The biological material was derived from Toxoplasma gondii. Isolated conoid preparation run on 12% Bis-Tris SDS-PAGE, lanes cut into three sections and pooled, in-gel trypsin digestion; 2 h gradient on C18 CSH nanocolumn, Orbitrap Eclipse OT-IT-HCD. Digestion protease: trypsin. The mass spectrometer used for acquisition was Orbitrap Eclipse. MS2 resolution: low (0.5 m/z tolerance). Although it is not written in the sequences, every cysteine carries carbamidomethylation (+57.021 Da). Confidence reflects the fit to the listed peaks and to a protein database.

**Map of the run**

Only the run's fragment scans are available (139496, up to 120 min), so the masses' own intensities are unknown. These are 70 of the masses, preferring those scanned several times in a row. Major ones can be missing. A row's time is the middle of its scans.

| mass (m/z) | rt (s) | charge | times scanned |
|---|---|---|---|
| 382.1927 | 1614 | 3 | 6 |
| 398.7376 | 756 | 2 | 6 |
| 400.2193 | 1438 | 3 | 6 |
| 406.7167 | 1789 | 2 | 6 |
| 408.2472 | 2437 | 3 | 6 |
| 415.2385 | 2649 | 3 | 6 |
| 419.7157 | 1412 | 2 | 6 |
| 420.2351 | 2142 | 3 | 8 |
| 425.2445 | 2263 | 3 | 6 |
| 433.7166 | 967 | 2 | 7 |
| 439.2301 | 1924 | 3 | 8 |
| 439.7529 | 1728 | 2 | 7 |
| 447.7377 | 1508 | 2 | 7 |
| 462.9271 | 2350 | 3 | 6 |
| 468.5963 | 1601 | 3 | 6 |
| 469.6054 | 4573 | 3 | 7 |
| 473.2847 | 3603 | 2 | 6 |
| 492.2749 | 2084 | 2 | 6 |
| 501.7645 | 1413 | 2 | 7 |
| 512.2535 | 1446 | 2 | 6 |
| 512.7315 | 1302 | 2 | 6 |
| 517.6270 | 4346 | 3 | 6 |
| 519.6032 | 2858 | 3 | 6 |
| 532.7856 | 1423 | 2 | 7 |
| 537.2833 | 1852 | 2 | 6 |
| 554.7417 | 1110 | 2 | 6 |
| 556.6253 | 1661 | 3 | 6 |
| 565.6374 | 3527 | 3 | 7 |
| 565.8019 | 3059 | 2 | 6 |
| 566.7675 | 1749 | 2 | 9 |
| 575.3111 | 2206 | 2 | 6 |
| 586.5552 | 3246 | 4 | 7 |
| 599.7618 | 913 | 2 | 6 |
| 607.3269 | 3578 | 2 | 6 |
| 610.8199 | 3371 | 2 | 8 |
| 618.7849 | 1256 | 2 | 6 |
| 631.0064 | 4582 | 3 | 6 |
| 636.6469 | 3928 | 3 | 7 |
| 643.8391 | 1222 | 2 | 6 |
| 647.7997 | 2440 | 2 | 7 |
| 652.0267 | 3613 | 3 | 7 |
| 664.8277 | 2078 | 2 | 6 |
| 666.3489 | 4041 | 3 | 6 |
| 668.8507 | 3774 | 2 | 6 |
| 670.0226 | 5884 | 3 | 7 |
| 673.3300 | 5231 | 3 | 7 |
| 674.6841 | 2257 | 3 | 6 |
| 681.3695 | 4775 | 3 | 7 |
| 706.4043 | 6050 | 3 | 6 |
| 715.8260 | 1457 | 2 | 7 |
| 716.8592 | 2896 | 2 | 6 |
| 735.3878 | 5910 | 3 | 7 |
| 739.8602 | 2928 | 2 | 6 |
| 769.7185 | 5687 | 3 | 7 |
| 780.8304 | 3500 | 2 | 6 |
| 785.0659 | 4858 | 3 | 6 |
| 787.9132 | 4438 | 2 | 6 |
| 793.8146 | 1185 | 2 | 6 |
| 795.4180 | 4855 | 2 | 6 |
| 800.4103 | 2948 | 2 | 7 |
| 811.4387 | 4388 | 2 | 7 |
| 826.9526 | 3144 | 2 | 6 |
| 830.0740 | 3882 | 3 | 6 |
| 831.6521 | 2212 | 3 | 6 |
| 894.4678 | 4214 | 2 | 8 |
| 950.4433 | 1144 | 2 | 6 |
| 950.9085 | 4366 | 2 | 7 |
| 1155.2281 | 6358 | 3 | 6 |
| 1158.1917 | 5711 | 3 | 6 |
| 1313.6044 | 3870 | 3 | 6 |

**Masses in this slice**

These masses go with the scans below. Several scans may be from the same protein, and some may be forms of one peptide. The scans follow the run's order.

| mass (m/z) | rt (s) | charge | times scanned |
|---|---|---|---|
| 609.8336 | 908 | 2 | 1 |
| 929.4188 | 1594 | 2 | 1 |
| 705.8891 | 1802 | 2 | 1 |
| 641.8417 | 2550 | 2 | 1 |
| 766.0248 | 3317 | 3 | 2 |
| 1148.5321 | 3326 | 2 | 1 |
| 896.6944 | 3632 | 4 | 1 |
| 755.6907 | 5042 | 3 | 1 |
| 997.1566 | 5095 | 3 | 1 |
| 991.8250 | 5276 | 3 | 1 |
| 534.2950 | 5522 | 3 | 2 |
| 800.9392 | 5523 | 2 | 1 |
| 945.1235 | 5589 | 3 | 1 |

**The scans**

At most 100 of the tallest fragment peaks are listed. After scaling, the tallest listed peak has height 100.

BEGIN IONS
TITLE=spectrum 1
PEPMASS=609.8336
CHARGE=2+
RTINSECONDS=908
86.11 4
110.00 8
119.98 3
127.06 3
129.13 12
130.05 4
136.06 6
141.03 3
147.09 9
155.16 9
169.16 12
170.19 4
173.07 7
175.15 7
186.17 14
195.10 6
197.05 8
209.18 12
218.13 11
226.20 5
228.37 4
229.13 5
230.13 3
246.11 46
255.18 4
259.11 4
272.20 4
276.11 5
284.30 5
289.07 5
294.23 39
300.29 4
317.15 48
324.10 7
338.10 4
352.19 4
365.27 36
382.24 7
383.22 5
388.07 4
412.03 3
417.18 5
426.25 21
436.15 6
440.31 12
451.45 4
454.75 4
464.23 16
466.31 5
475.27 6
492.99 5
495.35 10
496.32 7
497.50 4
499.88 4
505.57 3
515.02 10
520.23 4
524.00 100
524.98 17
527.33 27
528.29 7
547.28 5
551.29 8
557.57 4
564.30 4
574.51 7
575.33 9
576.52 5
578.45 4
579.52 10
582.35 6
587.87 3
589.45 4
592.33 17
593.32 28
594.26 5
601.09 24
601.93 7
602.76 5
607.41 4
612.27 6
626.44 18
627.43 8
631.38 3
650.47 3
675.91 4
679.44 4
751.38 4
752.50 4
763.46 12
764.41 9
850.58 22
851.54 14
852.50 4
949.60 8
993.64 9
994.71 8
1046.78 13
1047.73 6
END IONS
Leading candidate: ATPVSHVSPAPR
How sure: high
Identified fragments: 155.16 (b2-H2O), 173.07 (b2), 175.15 (y1), 255.18 (y2-NH3), 272.20 (y2), 440.31 (y4), 515.02 (y10-H2O(2+)), 524.00 (y10(2+)), 527.33 (y5), 528.29 (y5 iso1), 575.33 (b6-H2O), 593.32 (b6), 594.26 (b6 iso1), 601.09 (p-H2O(2+)), 626.44 (y6), 627.43 (y6 iso1), 763.46 (y7), 850.58 (y8), 851.54 (y8 iso1), 949.60 (y9)

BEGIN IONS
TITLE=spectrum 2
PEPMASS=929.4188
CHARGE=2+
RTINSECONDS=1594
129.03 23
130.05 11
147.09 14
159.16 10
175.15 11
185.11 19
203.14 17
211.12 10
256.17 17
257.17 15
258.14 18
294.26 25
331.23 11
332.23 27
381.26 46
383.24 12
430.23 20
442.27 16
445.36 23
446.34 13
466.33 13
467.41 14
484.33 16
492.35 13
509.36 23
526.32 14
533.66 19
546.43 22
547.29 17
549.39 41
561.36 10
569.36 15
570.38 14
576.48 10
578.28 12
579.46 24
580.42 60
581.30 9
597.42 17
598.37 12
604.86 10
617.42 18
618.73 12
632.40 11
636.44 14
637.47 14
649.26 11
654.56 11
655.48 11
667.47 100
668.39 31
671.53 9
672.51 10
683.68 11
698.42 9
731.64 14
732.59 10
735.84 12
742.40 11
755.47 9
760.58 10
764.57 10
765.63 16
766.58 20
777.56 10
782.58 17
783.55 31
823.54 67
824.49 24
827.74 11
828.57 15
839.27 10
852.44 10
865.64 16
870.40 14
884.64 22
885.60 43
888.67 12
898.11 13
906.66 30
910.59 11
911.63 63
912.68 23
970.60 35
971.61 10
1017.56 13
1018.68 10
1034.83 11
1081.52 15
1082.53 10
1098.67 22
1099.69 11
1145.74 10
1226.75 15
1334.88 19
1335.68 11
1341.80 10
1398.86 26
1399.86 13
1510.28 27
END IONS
Leading candidate: TTAGEGDQQM[+15.9949]GVSAQSFK
How sure: high
Identified fragments: 147.09 (y1), 175.15 (a2), 185.11 (b2-H2O), 203.14 (b2), 256.17 (b3-H2O), 294.26 (y2), 331.23 (b4), 381.26 (y3), 442.27 (b5-H2O), 492.35 (y4-NH3), 509.36 (y4), 580.42 (y5), 581.30 (y5 iso1), 632.40 (b7), 667.47 (y6), 668.39 (y6 iso1), 671.53 (y12(2+)), 742.40 (b8-H2O), 764.57 (y14(2+)), 766.58 (y7), 823.54 (y8), 824.49 (y8 iso1), 828.57 (y16(2+)), 970.60 (y9), 971.61 (y9 iso1), 1017.56 (b10-H2O), 1018.68 (b10-H2O iso1), 1098.67 (y10), 1099.69 (y10 iso1), 1226.75 (y11), 1341.80 (y12), 1398.86 (y13), 1399.86 (y13 iso1)

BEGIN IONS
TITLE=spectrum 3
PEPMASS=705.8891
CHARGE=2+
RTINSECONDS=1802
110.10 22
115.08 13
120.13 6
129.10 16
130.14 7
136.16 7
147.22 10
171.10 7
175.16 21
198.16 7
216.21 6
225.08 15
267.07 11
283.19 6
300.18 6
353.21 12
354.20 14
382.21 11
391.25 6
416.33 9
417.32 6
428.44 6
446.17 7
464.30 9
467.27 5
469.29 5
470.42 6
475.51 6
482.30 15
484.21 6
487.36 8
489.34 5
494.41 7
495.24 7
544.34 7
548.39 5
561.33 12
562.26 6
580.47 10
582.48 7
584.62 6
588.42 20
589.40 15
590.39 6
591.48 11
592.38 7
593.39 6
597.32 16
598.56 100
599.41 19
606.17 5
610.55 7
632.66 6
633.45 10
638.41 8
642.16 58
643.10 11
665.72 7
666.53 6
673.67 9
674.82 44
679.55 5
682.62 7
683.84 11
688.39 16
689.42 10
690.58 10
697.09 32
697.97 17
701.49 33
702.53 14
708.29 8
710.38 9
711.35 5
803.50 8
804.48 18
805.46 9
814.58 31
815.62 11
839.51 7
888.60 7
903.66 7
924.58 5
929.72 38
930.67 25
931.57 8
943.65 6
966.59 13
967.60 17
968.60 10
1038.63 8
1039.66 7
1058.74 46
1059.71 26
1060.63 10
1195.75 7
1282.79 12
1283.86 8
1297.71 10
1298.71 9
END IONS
Leading candidate: KSHEDILTAIQR
How sure: high
Identified fragments: 110.10 (Imm-H), 175.16 (y1), 198.16 (b2-H2O), 216.21 (b2), 353.21 (b3), 416.33 (y3), 464.30 (b4-H2O), 469.29 (y4-H2O), 470.42 (y4-NH3), 482.30 (b4), 487.36 (y4), 588.42 (y5), 597.32 (b5), 598.56 (y10(2+)), 642.16 (y11(2+)), 697.09 (p-H2O(2+)), 701.49 (y6), 702.53 (y6 iso1), 710.38 (b6), 711.35 (b6 iso1), 814.58 (y7), 815.62 (y7 iso1), 924.58 (b8), 929.72 (y8), 930.67 (y8 iso1), 967.60 (a9), 1058.74 (y9), 1059.71 (y9 iso1), 1195.75 (y10), 1282.79 (y11), 1283.86 (y11 iso1)

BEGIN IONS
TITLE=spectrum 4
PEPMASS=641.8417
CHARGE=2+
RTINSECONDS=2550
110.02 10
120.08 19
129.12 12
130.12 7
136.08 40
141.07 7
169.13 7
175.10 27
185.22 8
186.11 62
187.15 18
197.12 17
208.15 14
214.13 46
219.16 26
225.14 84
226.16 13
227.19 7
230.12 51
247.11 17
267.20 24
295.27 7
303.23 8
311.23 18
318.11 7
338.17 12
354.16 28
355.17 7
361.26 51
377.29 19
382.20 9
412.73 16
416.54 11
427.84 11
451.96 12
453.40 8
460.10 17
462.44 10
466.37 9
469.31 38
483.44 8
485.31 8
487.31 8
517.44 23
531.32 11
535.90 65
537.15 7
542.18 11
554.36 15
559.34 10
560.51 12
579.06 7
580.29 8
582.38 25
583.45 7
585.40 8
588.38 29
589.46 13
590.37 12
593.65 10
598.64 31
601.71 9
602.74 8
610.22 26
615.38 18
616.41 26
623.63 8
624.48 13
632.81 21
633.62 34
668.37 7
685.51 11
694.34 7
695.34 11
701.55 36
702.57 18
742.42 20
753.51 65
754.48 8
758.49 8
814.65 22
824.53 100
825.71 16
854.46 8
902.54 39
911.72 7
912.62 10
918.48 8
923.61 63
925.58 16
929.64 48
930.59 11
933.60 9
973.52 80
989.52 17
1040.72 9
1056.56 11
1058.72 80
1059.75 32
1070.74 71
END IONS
Compared with scan 3, the neutral mass is about 128.09 Da lighter. Recurring here: that scan's y1, y4, y5, y6, y7, y8, y9 and y10(2+). Shifted by that mass: scan 3's b3 to 225.14 (b2 here), b4 to 354.16 (b3 here), b5 to 469.31 (b4 here), b6 to 582.38 (b5 here).
Leading candidate: SHEDILTAIQR
How sure: high
Identified fragments: 110.02 (Imm-H), 175.10 (y1), 197.12 (a2), 225.14 (b2), 303.23 (y2), 354.16 (b3), 355.17 (b3 iso1), 469.31 (b4), 487.31 (y4), 582.38 (b5), 583.45 (b5 iso1), 588.38 (y5), 589.46 (y5 iso1), 598.64 (y10(2+)), 632.81 (p-H2O(2+)), 695.34 (b6), 701.55 (y6), 702.57 (y6 iso1), 814.65 (y7), 911.72 (y8-H2O), 912.62 (y8-NH3), 929.64 (y8), 930.59 (y8 iso1), 1058.72 (y9), 1059.75 (y9 iso1)

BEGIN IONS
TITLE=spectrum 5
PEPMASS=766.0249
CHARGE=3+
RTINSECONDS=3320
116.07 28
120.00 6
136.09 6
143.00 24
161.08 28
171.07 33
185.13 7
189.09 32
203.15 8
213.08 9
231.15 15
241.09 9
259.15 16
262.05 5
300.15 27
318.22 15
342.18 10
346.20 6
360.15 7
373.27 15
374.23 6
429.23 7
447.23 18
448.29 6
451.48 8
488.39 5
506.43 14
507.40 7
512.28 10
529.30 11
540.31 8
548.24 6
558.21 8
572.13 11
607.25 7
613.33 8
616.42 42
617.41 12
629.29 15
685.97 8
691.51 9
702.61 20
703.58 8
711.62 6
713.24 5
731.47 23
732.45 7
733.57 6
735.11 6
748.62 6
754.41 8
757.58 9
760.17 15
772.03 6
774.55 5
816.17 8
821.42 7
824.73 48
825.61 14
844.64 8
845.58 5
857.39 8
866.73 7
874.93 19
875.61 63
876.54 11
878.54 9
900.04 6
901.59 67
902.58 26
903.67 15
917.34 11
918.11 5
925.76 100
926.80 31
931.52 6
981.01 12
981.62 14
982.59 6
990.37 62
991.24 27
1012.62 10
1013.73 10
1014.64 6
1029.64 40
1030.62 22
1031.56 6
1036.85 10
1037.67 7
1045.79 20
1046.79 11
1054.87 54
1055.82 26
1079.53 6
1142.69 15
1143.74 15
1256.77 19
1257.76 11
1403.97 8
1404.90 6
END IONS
Leading candidate: STEETTDEFNIQGLDSRPEK
How sure: high
Identified fragments: 161.08 (a2), 171.07 (b2-H2O), 189.09 (b2), 300.15 (b3-H2O), 318.22 (b3), 373.27 (y3), 374.23 (y3 iso1), 429.23 (b4-H2O), 447.23 (b4), 448.29 (b4 iso1), 451.48 (y8(2+)), 529.30 (y4), 548.24 (b5), 572.13 (y10(2+)), 616.42 (y5), 617.41 (y5 iso1), 629.29 (y11(2+)), 702.61 (y12(2+)), 731.47 (y6), 732.45 (y6 iso1), 760.17 (p-H2O(3+)), 774.55 (b14-H2O(2+)), 824.73 (y14(2+)), 844.64 (y7), 845.58 (y7 iso1), 874.93 (y15(2+)), 901.59 (y8), 902.58 (y8 iso1), 925.76 (y16(2+)), 981.01 (y17-H2O(2+)), 990.37 (y17(2+)), 1012.62 (y9-NH3), 1029.64 (y9), 1030.62 (y9 iso1), 1054.87 (y18(2+)), 1142.69 (y10), 1256.77 (y11), 1257.76 (y11 iso1)

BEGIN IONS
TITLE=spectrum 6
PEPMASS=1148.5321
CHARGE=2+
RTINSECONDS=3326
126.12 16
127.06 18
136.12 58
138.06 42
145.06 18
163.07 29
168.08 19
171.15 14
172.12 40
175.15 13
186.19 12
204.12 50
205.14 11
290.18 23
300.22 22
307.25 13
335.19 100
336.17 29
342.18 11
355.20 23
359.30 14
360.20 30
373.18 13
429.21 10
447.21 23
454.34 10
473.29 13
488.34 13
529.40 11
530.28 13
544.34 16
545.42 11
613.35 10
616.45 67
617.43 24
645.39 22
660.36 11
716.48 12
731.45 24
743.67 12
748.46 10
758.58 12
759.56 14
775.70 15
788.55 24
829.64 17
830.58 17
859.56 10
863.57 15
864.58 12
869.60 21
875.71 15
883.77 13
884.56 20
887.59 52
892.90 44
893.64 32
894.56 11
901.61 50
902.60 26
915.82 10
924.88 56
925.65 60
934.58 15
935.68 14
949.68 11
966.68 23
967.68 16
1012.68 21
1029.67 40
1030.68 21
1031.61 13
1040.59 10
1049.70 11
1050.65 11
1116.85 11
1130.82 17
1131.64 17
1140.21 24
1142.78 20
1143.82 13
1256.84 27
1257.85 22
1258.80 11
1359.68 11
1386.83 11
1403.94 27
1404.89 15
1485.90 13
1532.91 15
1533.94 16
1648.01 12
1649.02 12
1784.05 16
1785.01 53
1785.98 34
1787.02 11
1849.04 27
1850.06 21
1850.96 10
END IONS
The same neutral mass as scan 5, at another charge and at about the same time. Shared peaks include scan 5's y4, y5, y6, y8, y9, y10, y11 and y16(2+).
Leading candidate: STEETTDEFNIQGLDSRPEK
How sure: high
Identified fragments: 171.15 (b2-H2O), 290.18 (a3), 300.22 (b3-H2O), 373.18 (y3), 429.21 (b4-H2O), 447.21 (b4), 529.40 (y4), 530.28 (b5-H2O), 616.45 (y5), 617.43 (y5 iso1), 731.45 (y6), 884.56 (y8-NH3), 893.64 (b8), 894.56 (b8 iso1), 901.61 (y8), 902.60 (y8 iso1), 925.65 (y16(2+)), 1012.68 (y9-NH3 or a9), 1029.67 (y9), 1030.68 (y9 iso1), 1040.59 (b9), 1142.78 (y10), 1143.82 (y10 iso1), 1256.84 (y11), 1257.85 (y11 iso1), 1386.83 (y12-NH3), 1403.94 (y12), 1404.89 (y12 iso1), 1532.91 (y13), 1533.94 (y13 iso1), 1648.01 (y14), 1649.02 (y14 iso1)

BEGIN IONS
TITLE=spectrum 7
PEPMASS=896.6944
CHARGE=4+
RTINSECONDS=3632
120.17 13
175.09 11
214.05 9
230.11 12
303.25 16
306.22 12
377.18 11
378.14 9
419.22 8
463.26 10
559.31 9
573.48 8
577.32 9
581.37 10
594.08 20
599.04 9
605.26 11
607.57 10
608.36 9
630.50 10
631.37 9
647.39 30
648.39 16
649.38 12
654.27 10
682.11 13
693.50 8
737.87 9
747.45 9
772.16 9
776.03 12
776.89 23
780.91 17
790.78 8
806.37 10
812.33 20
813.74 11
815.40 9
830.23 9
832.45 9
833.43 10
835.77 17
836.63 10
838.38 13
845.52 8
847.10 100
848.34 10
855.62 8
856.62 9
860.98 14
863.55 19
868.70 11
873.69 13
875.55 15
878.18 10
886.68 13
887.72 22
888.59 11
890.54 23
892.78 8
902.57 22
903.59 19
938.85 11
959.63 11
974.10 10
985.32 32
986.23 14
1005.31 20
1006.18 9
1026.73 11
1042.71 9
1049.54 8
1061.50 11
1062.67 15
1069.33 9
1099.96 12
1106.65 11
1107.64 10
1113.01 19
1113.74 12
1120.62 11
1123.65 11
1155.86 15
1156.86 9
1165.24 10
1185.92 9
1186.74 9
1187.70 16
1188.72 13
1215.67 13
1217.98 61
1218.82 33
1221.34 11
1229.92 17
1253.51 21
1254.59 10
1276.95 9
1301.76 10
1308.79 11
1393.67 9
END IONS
Leading candidate: SAFLASACAAQAPLSQSSVASM[+15.9949]SKPLSAAETQDKR isolated at M+1
How sure: fairly high
Runners-up: SAFLASACAAQAPLSQ[+0.9840]SSVASM[+15.9949]SKPLSAAETQDKR (very low)
Identified fragments (best match): 120.17 (Imm-F), 175.09 (y1), 303.25 (y2), 306.22 (b3), 419.22 (b4), 559.31 (b6-H2O), 577.32 (b6), 647.39 (y5), 1005.31 (y19(2+)), 1061.50 (b11-NH3), 1069.33 (y20(2+)), 1120.62 (b23(2+)), 1215.67 (y11), 1217.98 (y23(2+))

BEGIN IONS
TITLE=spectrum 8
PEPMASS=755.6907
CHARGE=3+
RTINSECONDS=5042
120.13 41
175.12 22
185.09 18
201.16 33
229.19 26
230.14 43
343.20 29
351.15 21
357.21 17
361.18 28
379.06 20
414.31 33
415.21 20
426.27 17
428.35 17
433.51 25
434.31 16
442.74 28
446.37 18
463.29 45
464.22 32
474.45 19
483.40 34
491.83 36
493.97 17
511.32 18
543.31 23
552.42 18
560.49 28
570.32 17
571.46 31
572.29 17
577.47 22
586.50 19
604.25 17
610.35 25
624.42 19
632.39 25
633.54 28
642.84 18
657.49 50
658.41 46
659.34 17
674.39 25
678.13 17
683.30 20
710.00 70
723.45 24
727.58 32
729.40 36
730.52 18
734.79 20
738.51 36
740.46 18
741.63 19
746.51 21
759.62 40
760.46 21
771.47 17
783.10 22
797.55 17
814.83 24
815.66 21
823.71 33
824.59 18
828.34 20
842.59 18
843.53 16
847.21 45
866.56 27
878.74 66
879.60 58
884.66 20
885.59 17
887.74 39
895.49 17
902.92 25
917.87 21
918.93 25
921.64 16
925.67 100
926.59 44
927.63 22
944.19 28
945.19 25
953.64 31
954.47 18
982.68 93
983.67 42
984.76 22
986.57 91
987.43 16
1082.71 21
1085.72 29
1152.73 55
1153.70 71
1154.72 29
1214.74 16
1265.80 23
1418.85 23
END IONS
Leading candidate: GSSFLQQVGM[+15.9949]EVGSLASSHGDR
How sure: high
Identified fragments: 120.13 (Imm-F), 175.12 (y1), 361.18 (b4-H2O), 379.06 (b4), 493.97 (y10(2+)), 543.31 (y11(2+)), 571.46 (y5), 710.00 (y14(2+)), 729.40 (y7), 730.52 (y7 iso1), 759.62 (y15(2+)), 823.71 (y16(2+)), 842.59 (y8), 887.74 (y17(2+)), 944.19 (y18(2+)), 986.57 (y10), 987.43 (y10 iso1), 1085.72 (y11), 1214.74 (y12), 1418.85 (y14)

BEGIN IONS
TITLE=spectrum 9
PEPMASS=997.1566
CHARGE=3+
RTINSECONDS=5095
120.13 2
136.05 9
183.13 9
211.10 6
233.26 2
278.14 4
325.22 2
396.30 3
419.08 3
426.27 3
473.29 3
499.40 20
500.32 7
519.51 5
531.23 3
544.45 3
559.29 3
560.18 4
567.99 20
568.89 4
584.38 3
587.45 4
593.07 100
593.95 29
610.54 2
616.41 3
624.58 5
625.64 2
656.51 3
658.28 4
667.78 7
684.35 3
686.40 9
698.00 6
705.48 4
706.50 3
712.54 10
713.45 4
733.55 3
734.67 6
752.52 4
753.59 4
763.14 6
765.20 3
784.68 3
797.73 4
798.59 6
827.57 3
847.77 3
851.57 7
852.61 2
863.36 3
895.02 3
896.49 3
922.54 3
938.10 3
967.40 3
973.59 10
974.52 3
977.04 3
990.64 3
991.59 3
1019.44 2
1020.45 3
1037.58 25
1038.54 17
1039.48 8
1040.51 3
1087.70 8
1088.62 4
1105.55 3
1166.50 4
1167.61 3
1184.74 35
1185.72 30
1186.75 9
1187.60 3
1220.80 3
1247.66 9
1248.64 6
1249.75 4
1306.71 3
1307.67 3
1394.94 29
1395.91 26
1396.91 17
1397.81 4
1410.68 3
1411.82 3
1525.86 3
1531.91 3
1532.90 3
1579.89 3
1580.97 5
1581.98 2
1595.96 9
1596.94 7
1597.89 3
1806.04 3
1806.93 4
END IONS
Leading candidate: RM[+15.9949]DGEFVADPLYGGAPLPPYDNVPINR
How sure: high
Identified fragments: 120.13 (Imm-F), 136.05 (Imm-Y), 499.40 (y4), 500.32 (y4 iso1), 544.45 (y9(2+)), 567.99 (b10(2+)), 587.45 (b5-H2O), 593.07 (y10(2+)), 698.00 (y12(2+)), 712.54 (y6), 713.45 (y6 iso1), 733.55 (y13(2+)), 734.67 (b13(2+)), 752.52 (b6), 763.14 (b14(2+)), 798.59 (b15(2+)), 827.57 (y7), 851.57 (b7), 852.61 (b7 iso1), 922.54 (b8), 973.59 (y8-NH3), 974.52 (y8-NH3 iso1), 990.64 (y8), 1037.58 (b9), 1038.54 (b9 iso1), 1087.70 (y9), 1088.62 (y9 iso1), 1184.74 (y10), 1185.72 (y10 iso1), 1247.66 (b11), 1248.64 (b11 iso1), 1394.94 (y12), 1395.91 (y12 iso1), 1410.68 (b12), 1411.82 (b12 iso1), 1579.89 (y15), 1595.96 (b15), 1596.94 (b15 iso1), 1806.04 (b17), 1806.93 (b17 iso1)

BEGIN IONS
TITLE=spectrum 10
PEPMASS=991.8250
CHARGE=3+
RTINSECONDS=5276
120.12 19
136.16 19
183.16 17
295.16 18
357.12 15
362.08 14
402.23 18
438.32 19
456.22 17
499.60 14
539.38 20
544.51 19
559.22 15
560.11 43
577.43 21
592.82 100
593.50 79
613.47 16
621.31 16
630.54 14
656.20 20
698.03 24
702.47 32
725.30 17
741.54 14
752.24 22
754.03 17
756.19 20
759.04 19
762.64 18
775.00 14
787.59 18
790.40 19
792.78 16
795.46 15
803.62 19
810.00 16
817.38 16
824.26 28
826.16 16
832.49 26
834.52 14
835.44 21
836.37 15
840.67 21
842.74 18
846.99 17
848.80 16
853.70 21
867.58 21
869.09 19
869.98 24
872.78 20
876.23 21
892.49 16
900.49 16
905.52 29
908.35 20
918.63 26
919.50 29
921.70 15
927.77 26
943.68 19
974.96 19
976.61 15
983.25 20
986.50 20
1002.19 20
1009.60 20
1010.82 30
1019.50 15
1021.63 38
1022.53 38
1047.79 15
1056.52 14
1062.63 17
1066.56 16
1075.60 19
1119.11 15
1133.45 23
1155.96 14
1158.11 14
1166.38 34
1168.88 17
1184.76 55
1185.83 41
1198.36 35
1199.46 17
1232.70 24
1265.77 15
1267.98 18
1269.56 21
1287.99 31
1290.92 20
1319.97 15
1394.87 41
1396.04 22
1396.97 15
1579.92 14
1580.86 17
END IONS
Relative to scan 9, this peptide measures about 15.99 Da lighter. The peaks in common include scan 9's y4, y9(2+), y10 and y10(2+). Moved by the same mass, divided by the ion's charge: that scan's b7 to 835.44, b9 to 1021.63, b10(2+) to 560.11.
Leading candidate: RMDGEFVADPLYGGAPLPPYDNVPINR
How sure: fairly high
Identified fragments: 120.12 (Imm-F), 136.16 (Imm-Y), 402.23 (y3), 499.60 (y4), 544.51 (y9(2+)), 560.11 (b10(2+)), 592.82 (y10(2+)), 698.03 (b12(2+) or y12(2+)), 790.40 (b15(2+) or y15(2+)), 835.44 (b7), 836.37 (b7 iso1), 1021.63 (b9), 1184.76 (y10), 1185.83 (y10 iso1), 1394.87 (y12 or b12), 1579.92 (y15 or b15)

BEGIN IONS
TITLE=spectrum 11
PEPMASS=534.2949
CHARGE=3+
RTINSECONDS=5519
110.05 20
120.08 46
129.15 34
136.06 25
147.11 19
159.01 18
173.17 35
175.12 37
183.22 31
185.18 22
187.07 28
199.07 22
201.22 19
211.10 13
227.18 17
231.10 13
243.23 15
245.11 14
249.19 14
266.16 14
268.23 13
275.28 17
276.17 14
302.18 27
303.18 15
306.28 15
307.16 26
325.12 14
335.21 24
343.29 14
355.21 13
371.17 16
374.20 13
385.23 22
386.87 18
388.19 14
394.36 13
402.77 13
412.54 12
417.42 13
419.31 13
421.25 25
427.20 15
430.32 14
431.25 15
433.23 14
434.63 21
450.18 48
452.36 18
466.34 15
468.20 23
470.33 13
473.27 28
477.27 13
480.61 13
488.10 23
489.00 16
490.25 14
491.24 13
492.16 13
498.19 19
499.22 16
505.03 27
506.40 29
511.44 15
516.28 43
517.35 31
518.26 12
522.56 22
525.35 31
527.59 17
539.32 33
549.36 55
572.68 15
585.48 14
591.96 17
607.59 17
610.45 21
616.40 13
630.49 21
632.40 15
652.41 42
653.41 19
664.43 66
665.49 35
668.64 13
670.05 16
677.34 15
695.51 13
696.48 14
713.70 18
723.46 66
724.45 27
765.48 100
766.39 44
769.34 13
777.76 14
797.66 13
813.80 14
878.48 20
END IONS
Leading candidate: APGIAEIAITDVFQR
How sure: high
Identified fragments: 120.08 (Imm-F), 175.12 (y1), 303.18 (y2), 433.23 (y3-NH3), 450.18 (y3), 539.32 (b6), 549.36 (y4), 652.41 (b7), 653.41 (b7 iso1), 664.43 (y5), 665.49 (y5 iso1), 723.46 (b8), 724.45 (b8 iso1), 765.48 (y6), 766.39 (y6 iso1), 878.48 (y7)

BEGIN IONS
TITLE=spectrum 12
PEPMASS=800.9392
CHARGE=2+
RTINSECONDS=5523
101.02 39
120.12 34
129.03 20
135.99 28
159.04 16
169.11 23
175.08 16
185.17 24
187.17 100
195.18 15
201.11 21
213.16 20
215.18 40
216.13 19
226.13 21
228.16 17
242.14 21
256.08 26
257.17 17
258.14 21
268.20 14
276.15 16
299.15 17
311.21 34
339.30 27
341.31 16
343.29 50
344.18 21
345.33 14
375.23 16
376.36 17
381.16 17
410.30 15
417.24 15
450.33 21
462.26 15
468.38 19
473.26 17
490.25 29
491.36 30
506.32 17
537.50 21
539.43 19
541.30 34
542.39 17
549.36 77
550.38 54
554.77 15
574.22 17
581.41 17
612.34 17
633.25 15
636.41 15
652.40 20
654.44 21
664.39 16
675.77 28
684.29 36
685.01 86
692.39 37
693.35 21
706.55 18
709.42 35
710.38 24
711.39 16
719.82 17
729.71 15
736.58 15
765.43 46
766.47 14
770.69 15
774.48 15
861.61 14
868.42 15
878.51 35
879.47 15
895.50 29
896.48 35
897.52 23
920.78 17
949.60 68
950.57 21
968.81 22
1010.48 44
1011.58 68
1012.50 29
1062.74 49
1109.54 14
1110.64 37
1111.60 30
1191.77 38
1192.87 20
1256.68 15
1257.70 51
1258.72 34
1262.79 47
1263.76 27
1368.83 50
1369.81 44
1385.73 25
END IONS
The same neutral mass as scan 11, in a different charge state and at about the same time. Shared peaks include scan 11's b6, b7, y1, y3, y4, y5, y6 and y7.
Leading candidate: APGIAEIAITDVFQR
How sure: high
Identified fragments: 120.12 (Imm-F), 169.11 (b2), 175.08 (y1), 226.13 (b3), 339.30 (b4), 410.30 (b5), 450.33 (y3), 539.43 (b6), 549.36 (y4), 652.40 (b7), 664.39 (y5), 765.43 (y6), 766.47 (y6 iso1), 878.51 (y7), 879.47 (y7 iso1), 949.60 (y8), 950.57 (y8 iso1), 1062.74 (y9), 1191.77 (y10), 1192.87 (y10 iso1), 1262.79 (y11), 1263.76 (y11 iso1)

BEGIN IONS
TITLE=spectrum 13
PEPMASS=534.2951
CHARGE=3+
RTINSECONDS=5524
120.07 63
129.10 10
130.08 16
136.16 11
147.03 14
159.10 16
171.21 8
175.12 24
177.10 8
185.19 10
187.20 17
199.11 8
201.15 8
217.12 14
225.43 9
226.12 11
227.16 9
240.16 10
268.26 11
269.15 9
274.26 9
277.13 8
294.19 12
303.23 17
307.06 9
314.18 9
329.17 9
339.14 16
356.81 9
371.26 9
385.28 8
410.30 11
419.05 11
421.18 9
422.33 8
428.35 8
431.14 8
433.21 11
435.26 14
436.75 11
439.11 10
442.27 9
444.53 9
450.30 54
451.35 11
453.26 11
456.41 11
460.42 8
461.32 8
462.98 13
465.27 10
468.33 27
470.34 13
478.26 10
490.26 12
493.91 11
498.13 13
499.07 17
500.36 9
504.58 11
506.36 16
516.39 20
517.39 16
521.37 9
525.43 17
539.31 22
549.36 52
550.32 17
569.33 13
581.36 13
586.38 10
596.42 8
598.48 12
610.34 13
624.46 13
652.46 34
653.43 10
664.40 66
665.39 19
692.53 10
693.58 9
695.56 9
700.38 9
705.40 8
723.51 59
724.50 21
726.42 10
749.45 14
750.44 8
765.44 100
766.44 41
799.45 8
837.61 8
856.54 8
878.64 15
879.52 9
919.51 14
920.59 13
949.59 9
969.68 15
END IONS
Same neutral mass as scan 12, at another charge and at about the same time. Shared peaks include scan 12's b6, b7, y1, y3, y4, y5, y6 and y8.
Leading candidate: APGIAEIAITDVFQR
How sure: high
Identified fragments: 120.07 (Imm-F), 175.12 (y1), 226.12 (b3), 303.23 (y2), 410.30 (b5), 450.30 (y3), 451.35 (y3 iso1), 539.31 (b6), 549.36 (y4), 550.32 (y4 iso1), 596.42 (y10(2+)), 652.46 (b7), 653.43 (b7 iso1), 664.40 (y5), 665.39 (y5 iso1), 723.51 (b8), 724.50 (b8 iso1), 765.44 (y6), 766.44 (y6 iso1), 949.59 (y8)

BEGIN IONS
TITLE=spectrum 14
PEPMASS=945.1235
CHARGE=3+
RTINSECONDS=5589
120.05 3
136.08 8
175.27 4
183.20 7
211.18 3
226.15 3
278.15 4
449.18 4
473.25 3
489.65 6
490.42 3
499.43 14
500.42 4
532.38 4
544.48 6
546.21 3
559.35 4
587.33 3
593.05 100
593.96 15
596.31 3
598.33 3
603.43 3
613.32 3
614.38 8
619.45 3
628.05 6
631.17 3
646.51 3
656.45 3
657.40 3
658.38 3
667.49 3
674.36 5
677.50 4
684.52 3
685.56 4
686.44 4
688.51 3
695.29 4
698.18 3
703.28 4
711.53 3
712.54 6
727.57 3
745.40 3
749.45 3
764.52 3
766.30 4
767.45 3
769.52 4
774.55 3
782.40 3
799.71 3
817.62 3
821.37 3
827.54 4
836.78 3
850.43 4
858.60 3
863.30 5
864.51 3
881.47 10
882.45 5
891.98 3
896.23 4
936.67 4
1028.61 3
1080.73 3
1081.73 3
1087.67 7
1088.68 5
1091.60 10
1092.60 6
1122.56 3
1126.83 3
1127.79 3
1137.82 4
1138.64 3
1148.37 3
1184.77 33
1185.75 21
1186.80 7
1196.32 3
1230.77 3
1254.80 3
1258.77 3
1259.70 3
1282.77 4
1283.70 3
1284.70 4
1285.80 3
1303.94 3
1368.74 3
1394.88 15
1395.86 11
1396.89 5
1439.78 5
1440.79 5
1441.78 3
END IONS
Relative to scan 9, the neutral mass is about 156.10 Da lighter. The peaks in common include scan 9's y4, y6, y7, y9, y10, y10(2+) and y12. Moved by the same mass: scan 9's b6 to 596.31 (b5 here), b9 to 881.47 (b8 here), b11 to 1091.60 (b10 here), b12 to 1254.80 (b11 here), b15 to 1439.78 (b14 here).
Leading candidate: M[+15.9949]DGEFVADPLYGGAPLPPYDNVPINR
How sure: high
Identified fragments: 175.27 (y1), 449.18 (b4), 499.43 (y4), 500.42 (y4 iso1), 593.05 (y10(2+)), 596.31 (b5), 712.54 (y6), 827.54 (y7), 881.47 (b8), 882.45 (b8 iso1), 1087.67 (y9), 1088.68 (y9 iso1), 1091.60 (b10), 1092.60 (b10 iso1), 1184.77 (y10), 1185.75 (y10 iso1), 1254.80 (b11), 1368.74 (b13), 1394.88 (y12), 1395.86 (y12 iso1), 1439.78 (b14), 1440.79 (b14 iso1)

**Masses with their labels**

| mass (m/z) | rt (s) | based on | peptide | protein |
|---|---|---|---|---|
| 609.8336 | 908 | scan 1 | ATPVSHVSPAPR | Peptidase M76 family protein (A0A7J6K3C4) |
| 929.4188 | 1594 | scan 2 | TTAGEGDQQM[+15.9949]GVSAQSFK | Peptidase M76 family protein (A0A7J6K3C4) |
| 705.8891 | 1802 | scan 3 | KSHEDILTAIQR | Transporter, major facilitator family protein (A0A125YKC2) |
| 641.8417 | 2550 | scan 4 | SHEDILTAIQR | Transporter, major facilitator family protein (A0A125YKC2) |
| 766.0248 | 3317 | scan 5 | STEETTDEFNIQGLDSRPEK | Transporter, major facilitator family protein (A0A125YKC2) |
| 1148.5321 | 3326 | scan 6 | STEETTDEFNIQGLDSRPEK | Transporter, major facilitator family protein (A0A125YKC2) |
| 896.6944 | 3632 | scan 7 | SAFLASACAAQAPLSQSSVASM[+15.9949]SKPLSAAETQDKR isolated at M+1 | Peptidase M76 family protein (A0A7J6K3C4) |
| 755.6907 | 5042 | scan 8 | GSSFLQQVGM[+15.9949]EVGSLASSHGDR | Transporter, major facilitator family protein (A0A125YKC2) |
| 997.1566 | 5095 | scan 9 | RM[+15.9949]DGEFVADPLYGGAPLPPYDNVPINR | Transporter, major facilitator family protein (A0A125YKC2) |
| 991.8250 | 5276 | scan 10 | RMDGEFVADPLYGGAPLPPYDNVPINR | Transporter, major facilitator family protein (A0A125YKC2) |
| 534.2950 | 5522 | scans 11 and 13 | APGIAEIAITDVFQR | Peptidase M76 family protein (A0A7J6K3C4) |
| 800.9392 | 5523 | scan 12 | APGIAEIAITDVFQR | Peptidase M76 family protein (A0A7J6K3C4) |
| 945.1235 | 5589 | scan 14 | M[+15.9949]DGEFVADPLYGGAPLPPYDNVPINR | Transporter, major facilitator family protein (A0A125YKC2) |

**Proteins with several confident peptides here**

- Scans 1, 2, 7, 11, 12 and 13: 4 peptides of Peptidase M76 family protein (TGRH88_072640, A0A7J6K3C4). These scans cover residues 157-191, 236-247, 482-499 and 540-554 of its 588 residues.
- Scans 3, 4, 5, 6, 8, 9, 10 and 14: 6 peptides of Transporter, major facilitator family protein (TGME49_226020, A0A125YKC2). These scans cover residues 21-40, 507-545 and 561-582 of its 589 residues.